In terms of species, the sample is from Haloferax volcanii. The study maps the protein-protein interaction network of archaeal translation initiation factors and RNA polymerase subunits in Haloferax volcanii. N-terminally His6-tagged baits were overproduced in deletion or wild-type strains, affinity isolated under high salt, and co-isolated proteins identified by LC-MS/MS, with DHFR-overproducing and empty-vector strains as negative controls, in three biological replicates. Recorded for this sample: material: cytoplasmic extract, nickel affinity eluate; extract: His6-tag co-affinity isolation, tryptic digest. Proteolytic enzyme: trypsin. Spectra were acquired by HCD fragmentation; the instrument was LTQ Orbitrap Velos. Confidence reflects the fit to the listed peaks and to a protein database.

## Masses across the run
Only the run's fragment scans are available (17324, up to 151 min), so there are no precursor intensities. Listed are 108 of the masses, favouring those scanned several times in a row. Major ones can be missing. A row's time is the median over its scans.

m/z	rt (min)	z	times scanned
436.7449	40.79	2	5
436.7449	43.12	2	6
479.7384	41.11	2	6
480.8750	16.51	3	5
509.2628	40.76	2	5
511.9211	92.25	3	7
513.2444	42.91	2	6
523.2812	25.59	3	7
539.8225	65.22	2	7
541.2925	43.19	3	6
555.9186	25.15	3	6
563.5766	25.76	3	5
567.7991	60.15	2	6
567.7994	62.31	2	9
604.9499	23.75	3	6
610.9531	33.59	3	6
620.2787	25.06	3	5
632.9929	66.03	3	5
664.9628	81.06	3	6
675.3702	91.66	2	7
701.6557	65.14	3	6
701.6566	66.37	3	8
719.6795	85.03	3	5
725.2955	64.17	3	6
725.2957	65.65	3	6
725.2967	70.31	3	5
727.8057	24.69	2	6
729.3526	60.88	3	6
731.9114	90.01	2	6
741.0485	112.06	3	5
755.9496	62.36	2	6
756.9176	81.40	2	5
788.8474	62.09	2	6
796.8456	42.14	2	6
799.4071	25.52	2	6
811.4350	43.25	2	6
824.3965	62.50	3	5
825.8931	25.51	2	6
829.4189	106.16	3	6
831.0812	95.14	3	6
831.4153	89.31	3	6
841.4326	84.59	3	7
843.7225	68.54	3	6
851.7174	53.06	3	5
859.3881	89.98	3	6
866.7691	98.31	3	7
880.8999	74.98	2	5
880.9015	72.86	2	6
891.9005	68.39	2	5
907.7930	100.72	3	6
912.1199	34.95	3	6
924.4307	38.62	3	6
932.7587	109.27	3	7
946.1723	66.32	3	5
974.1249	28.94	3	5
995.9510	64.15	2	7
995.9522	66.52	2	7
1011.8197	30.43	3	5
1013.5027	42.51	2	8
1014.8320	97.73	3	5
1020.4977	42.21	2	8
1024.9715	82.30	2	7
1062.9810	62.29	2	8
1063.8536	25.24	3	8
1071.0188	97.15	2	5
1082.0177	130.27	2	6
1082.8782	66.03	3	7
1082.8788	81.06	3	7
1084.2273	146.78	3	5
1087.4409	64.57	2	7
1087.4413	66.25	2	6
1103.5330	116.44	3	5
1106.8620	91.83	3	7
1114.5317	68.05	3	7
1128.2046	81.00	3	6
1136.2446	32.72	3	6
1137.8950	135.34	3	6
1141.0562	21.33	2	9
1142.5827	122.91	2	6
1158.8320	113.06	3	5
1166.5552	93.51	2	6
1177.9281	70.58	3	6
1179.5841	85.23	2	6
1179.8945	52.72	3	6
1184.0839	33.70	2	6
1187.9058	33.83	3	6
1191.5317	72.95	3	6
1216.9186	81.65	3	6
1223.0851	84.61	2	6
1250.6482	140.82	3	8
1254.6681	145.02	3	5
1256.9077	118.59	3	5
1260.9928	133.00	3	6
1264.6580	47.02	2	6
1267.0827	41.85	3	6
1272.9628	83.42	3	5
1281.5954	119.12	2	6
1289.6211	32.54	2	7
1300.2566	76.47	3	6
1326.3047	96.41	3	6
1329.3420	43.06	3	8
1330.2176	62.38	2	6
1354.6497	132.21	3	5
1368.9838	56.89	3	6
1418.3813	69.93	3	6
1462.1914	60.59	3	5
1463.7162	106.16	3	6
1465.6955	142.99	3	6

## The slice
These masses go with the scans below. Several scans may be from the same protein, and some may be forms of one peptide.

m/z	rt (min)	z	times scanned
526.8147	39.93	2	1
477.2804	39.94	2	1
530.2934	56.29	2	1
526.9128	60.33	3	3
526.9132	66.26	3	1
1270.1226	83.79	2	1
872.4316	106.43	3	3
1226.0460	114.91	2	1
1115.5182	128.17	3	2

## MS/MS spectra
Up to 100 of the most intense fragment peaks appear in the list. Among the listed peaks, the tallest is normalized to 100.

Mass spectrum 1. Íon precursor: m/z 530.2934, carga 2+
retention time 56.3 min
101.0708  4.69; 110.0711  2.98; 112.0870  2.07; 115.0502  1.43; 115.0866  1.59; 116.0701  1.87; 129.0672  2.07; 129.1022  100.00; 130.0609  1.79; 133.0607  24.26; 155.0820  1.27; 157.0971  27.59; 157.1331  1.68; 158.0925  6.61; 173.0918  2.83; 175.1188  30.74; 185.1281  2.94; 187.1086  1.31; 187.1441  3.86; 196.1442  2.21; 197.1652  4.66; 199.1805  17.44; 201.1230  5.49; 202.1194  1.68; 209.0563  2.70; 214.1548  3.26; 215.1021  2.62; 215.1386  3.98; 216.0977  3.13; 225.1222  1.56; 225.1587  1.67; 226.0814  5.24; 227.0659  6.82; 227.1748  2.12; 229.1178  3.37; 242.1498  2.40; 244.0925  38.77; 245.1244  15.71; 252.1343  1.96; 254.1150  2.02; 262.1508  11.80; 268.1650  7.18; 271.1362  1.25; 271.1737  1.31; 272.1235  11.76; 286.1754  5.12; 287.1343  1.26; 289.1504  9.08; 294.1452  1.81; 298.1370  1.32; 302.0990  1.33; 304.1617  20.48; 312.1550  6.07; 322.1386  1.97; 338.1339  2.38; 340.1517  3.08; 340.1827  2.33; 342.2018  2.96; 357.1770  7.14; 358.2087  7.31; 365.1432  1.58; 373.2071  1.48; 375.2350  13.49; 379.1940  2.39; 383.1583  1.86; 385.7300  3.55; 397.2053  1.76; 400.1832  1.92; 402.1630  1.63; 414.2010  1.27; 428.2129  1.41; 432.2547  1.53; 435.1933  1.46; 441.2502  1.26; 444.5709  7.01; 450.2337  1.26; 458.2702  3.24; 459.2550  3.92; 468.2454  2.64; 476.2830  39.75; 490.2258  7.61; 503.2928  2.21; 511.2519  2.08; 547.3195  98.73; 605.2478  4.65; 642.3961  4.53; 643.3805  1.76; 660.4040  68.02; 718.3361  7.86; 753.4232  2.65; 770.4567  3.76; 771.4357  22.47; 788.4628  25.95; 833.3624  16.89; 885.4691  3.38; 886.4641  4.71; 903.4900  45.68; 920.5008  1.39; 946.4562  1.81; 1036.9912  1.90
Interpretation: GVDQLATLSR (75%)
Marked peaks: y1 at 175.1188 | y2 at 262.1508 | y3 at 375.2350 | y4 at 476.2830 | y5 at 547.3195 | y6 at 660.4040 | y7 at 788.4628 | y8 at 903.4900 | b2 at 157.0971 | b3 at 272.1235 | b4 at 400.1832 | b9 at 885.4691 | y1-NH3 at 158.0925 | y2-NH3 at 245.1244 | y3-NH3 at 358.2087 | y4-H2O at 458.2702 | y4-NH3 at 459.2550 | y6-H2O at 642.3961 | y6-NH3 at 643.3805 | y7-H2O at 770.4567 | y7-NH3 at 771.4357 | y7-H2O(2+) at 385.7300 | y8-NH3 at 886.4641 | b3-H2O at 254.1150 | b4-NH3 at 383.1583 | a2 at 129.1022 | internal AT-H2O at 155.0820 | internal LA-CO at 157.1331 | internal AT at 173.0918 | internal LA at 185.1281 | internal VD-CO at 187.1086 | internal TL-CO at 187.1441 | internal LS at 201.1230 | internal QL-CO at 214.1548 | internal VD at 215.1021 | internal TL at 215.1386 | internal DQ-CO at 216.0977 | internal QL at 242.1498 | internal DQ at 244.0925 | internal LAT-H2O at 268.1650 | internal LAT at 286.1754 | internal DQL at 357.1770 | internal ATLS at 373.2071 | internal DQLA at 428.2129 | imm(Q) at 101.0708 | imm(R-NH3) at 112.0870

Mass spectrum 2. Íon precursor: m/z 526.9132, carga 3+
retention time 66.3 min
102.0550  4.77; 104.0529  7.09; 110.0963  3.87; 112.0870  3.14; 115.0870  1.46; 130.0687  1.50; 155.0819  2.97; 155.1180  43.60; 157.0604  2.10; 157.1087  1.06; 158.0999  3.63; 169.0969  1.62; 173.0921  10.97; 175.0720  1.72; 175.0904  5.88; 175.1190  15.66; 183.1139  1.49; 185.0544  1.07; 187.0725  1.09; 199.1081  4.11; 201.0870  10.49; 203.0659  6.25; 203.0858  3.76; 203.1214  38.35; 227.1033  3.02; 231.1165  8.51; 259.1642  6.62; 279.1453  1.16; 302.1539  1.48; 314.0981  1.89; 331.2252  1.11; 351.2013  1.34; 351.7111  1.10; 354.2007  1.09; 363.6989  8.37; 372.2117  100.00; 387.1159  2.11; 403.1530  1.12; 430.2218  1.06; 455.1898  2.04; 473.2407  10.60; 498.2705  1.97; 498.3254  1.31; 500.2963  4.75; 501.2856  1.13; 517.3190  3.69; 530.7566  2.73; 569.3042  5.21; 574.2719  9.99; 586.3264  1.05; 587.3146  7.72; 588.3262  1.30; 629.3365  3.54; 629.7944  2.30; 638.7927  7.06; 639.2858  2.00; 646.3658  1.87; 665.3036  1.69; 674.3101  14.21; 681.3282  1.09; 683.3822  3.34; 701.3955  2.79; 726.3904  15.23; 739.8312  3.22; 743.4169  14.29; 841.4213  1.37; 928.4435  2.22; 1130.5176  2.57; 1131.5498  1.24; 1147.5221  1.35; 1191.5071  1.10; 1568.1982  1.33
Interpretation: VMAESDSDPESVRR picked at isotope +1 (90%)
From: NUDIX domain-containing protein (JK351_12485, A0A8T5C3S2)
Marked peaks: y1 at 175.1190 | y4 at 517.3190 | y4(2+) at 259.1642 | y5 at 646.3658 | y6 at 743.4169 | y6(2+) at 372.2117 | y8(2+) at 473.2407 | y9(2+) at 530.7566 | y10(2+) at 574.2719 | y11(2+) at 638.7927 | y12(2+) at 674.3101 | y13(2+) at 739.8312 | b2 at 231.1165 | b3 at 302.1539 | y1-H2O at 157.1087 | y4-NH3 at 500.2963 | y5-NH3 at 629.3365 | y6-NH3 at 726.3904 | y6-NH3(2+) at 363.6989 | y7-NH3 at 841.4213 | y8-NH3 at 928.4435 | y10-NH3 at 1130.5176 | y12-H2O(2+) at 665.3036 | a2 at 203.1214 | internal AE-CO at 173.0921 | internal SD-CO at 175.0720 | internal MA-CO at 175.0904 | internal SD-H2O at 185.0544 | internal PE-CO at 199.1081 | internal AE at 201.0870 | internal SD at 203.0659 | internal MA at 203.0858 | internal PE at 227.1033 | internal PESVR at 569.3042 | imm(E) at 102.0550 | imm(M) at 104.0529 | imm(R-NH3) at 112.0870

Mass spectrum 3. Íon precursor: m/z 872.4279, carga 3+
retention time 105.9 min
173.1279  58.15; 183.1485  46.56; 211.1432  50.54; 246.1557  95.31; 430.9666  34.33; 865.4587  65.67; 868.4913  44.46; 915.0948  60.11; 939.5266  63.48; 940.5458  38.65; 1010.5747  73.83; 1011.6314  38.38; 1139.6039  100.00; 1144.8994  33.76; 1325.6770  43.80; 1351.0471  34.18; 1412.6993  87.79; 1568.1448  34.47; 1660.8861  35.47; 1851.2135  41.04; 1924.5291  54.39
Interpretation: not identified

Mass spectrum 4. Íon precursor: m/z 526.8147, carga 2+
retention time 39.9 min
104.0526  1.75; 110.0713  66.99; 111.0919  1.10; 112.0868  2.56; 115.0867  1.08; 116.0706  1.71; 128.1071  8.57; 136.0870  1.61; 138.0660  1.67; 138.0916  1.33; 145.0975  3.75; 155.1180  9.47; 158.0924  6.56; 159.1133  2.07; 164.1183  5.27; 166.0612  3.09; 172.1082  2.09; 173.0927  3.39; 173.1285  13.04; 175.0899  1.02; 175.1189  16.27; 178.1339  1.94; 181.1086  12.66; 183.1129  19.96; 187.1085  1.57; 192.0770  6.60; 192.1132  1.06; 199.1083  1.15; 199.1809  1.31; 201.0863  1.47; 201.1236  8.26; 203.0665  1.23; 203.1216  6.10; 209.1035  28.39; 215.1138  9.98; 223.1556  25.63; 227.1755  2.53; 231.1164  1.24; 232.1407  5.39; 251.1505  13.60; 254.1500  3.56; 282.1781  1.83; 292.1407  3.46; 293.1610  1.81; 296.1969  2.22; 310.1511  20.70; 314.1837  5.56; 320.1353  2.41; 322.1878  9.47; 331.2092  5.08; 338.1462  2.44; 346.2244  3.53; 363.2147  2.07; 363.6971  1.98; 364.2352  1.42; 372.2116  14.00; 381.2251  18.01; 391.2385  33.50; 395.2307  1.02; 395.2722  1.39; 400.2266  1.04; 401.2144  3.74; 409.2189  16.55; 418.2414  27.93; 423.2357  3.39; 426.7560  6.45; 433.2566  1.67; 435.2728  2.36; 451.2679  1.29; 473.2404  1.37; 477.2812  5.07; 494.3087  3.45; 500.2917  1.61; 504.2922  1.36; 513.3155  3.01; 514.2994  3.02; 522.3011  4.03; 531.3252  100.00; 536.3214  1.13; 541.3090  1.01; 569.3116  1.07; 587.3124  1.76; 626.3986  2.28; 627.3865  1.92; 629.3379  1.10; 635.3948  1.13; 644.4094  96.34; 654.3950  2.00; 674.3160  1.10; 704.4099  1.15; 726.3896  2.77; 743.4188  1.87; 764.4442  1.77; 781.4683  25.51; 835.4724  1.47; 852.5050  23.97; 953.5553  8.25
Interpretation: VTAHILSVGR (99%)
From: Cell surface glycoprotein (csg, P25062)
Marked peaks: y1 at 175.1189 | y2 at 232.1407 | y3 at 331.2092 | y4 at 418.2414 | y5 at 531.3252 | y6 at 644.4094 | y7 at 781.4683 | y7(2+) at 391.2385 | y8 at 852.5050 | y8(2+) at 426.7560 | y9 at 953.5553 | y9(2+) at 477.2812 | b2 at 201.1236 | b4 at 409.2189 | b5 at 522.3011 | y1-NH3 at 158.0924 | y2-NH3 at 215.1138 | y3-NH3 at 314.1837 | y4-H2O at 400.2266 | y4-NH3 at 401.2144 | y5-H2O at 513.3155 | y5-NH3 at 514.2994 | y6-H2O at 626.3986 | y6-NH3 at 627.3865 | y7-NH3 at 764.4442 | y8-NH3 at 835.4724 | b2-H2O at 183.1129 | b3-H2O at 254.1500 | b5-H2O at 504.2922 | b7-H2O at 704.4099 | a2 at 173.1285 | a4 at 381.2251 | a5 at 494.3087 | internal TA-CO at 145.0975 | internal SV-CO at 159.1133 | internal TA at 173.0927 | internal AH-CO at 181.1086 | internal SV at 187.1085 | internal IL-CO at 199.1809 | internal AH at 209.1035 | internal HI-CO at 223.1556 | internal IL at 227.1755 | internal HI at 251.1505 | internal TAH-H2O at 292.1407 | internal TAH at 310.1511 | internal AHI at 322.1878 | internal HIL at 364.2352 | internal TAHI at 423.2357 | internal AHIL at 435.2728 | internal HILS at 451.2679 | imm(H) at 110.0713 | imm(R-NH3) at 112.0868

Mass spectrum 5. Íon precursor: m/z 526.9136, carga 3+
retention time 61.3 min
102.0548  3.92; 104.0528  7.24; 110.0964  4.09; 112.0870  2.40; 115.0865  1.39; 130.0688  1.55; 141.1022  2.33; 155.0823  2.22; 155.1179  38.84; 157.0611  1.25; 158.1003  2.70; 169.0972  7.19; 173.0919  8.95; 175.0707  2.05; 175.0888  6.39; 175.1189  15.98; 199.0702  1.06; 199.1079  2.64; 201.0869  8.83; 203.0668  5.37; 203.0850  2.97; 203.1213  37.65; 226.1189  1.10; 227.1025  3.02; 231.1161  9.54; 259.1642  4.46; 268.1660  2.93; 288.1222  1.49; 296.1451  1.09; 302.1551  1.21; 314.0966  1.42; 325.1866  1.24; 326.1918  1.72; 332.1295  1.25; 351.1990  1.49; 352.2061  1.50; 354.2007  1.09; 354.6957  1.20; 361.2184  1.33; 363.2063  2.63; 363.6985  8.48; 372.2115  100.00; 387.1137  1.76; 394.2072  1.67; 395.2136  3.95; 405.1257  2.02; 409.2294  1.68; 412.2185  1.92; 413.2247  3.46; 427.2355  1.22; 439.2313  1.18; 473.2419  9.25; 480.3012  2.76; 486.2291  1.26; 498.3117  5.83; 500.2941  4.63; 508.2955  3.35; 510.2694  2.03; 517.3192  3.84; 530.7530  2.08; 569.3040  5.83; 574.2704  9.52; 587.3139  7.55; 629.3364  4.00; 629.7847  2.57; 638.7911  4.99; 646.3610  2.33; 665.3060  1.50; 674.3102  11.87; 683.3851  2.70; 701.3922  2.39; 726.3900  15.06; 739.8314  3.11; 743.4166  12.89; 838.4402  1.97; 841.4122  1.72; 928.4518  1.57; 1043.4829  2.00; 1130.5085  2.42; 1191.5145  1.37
Interpretation: VMAESDSDPESVRR picked at isotope +1 (90%)
From: NUDIX domain-containing protein (JK351_12485, A0A8T5C3S2)
Marked peaks: y1 at 175.1189 | y4 at 517.3192 | y4(2+) at 259.1642 | y5 at 646.3610 | y6 at 743.4166 | y6(2+) at 372.2115 | y8(2+) at 473.2419 | y9(2+) at 530.7530 | y10(2+) at 574.2704 | y11(2+) at 638.7911 | y12(2+) at 674.3102 | y13(2+) at 739.8314 | b2 at 231.1161 | b3 at 302.1551 | y4-NH3 at 500.2941 | y5-NH3 at 629.3364 | y6-NH3 at 726.3900 | y6-H2O(2+) at 363.2063 | y6-NH3(2+) at 363.6985 | y7-NH3 at 841.4122 | y8-NH3 at 928.4518 | y9-NH3 at 1043.4829 | y10-NH3 at 1130.5085 | y11-H2O(2+) at 629.7847 | y12-H2O(2+) at 665.3060 | a2 at 203.1213 | internal AE-CO at 173.0919 | internal SD-CO at 175.0707 | internal MA-CO at 175.0888 | internal PE-CO at 199.1079 | internal AE at 201.0869 | internal SD at 203.0668 | internal MA at 203.0850 | internal PE at 227.1025 | internal MAE at 332.1295 | internal SDSD at 405.1257 | internal PESVR at 569.3040 | imm(E) at 102.0548 | imm(M) at 104.0528 | imm(R-NH3) at 112.0870

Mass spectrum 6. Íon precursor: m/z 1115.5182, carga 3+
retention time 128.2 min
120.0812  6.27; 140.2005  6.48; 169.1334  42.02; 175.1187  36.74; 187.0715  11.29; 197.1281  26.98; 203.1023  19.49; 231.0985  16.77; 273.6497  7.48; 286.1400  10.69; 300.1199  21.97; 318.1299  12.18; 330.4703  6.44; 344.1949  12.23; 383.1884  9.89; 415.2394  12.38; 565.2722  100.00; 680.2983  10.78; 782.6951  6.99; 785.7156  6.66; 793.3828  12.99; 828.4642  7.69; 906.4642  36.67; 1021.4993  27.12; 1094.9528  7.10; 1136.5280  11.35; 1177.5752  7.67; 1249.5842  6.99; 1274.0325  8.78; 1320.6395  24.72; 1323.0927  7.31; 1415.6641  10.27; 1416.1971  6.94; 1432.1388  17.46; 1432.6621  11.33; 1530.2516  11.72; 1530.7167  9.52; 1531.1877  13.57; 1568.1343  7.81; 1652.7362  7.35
Interpretation: none found

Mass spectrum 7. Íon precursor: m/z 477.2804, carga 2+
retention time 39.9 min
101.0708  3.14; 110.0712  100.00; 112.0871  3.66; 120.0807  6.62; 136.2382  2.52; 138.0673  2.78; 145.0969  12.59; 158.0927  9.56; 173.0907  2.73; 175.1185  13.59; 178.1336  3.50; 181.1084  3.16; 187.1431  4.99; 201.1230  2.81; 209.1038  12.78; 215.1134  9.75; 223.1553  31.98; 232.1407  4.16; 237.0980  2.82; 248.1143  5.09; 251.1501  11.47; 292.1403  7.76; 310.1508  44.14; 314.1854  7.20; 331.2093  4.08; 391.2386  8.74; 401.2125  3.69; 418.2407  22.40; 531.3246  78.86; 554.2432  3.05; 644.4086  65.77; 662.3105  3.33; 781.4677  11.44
Relative to scan 4, the neutral mass is about 99.07 Da lighter. Recurring here: that scan's y1, y2, y3, y4, y5, y6, y7 and y7(2+). Shifted by that mass: scan 4's b4 to 310.1508 (b3 here).
Interpretation: TAHILSVGR (99%)
From: Cell surface glycoprotein (csg, P25062)
Marked peaks: y1 at 175.1185 | y2 at 232.1407 | y3 at 331.2093 | y4 at 418.2407 | y5 at 531.3246 | y6 at 644.4086 | y7 at 781.4677 | y7(2+) at 391.2386 | b2 at 173.0907 | b3 at 310.1508 | y1-NH3 at 158.0927 | y2-NH3 at 215.1134 | y3-NH3 at 314.1854 | y4-NH3 at 401.2125 | b3-H2O at 292.1403 | a2 at 145.0969 | internal AH-CO at 181.1084 | internal LS at 201.1230 | internal AH at 209.1038 | internal HI-CO at 223.1553 | internal HI at 251.1501 | imm(H) at 110.0712 | imm(R-NH3) at 112.0871

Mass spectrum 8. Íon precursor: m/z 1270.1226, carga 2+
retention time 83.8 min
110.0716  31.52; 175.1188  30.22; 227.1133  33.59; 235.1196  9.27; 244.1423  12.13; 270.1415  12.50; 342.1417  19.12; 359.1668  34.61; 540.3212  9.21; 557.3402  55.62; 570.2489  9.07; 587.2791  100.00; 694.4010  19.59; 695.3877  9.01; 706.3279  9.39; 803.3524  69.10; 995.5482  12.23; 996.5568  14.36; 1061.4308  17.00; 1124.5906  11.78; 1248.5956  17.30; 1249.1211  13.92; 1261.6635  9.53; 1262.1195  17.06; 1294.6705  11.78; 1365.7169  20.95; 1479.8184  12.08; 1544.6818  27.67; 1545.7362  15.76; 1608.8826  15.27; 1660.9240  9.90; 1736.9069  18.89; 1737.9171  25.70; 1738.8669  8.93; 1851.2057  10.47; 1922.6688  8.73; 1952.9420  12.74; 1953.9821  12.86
Interpretation: no reliable match

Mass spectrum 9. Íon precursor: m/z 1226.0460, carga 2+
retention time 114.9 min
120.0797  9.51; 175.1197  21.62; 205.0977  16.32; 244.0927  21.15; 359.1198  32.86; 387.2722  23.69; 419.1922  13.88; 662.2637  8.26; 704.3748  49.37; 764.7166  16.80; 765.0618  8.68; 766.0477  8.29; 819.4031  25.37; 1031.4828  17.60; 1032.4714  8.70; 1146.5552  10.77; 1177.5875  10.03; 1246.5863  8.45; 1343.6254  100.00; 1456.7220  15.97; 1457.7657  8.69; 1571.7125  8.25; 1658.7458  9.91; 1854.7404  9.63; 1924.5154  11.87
Interpretation: FGVDQDMSDIPSGAPDDAMDLVR (99%)
From: 2-oxoacid:ferredoxin oxidoreductase subunit beta (G3A49_04440, A0A6C0UWU9)
Marked peaks: y1 at 175.1197 | y3 at 387.2722 | y6 at 704.3748 | y7 at 819.4031 | y9 at 1031.4828 | y12 at 1246.5863 | y13 at 1343.6254 | y14 at 1456.7220 | b2 at 205.0977 | b4 at 419.1922 | internal DQ at 244.0927 | internal DQD at 359.1198 | imm(F) at 120.0797

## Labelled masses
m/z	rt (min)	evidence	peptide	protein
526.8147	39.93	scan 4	VTAHILSVGR	csg
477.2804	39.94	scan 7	TAHILSVGR	csg
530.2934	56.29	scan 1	GVDQLATLSR (uncertain)	-
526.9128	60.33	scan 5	VMAESDSDPESVRR picked at isotope +1	NUDIX domain-containing protein (A0A8T5C3S2)
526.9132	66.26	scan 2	VMAESDSDPESVRR picked at isotope +1	NUDIX domain-containing protein (A0A8T5C3S2)
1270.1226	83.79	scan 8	unassigned	-
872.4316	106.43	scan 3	unassigned	-
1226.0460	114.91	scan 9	FGVDQDMSDIPSGAPDDAMDLVR	2-oxoacid:ferredoxin oxidoreductase subunit beta (A0A6C0UWU9)
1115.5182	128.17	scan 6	unassigned	-

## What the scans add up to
- Scans 4 and 7: 2 peptides of Cell surface glycoprotein (csg, P25062). These scans cover residues 579-588 of its 827 residues.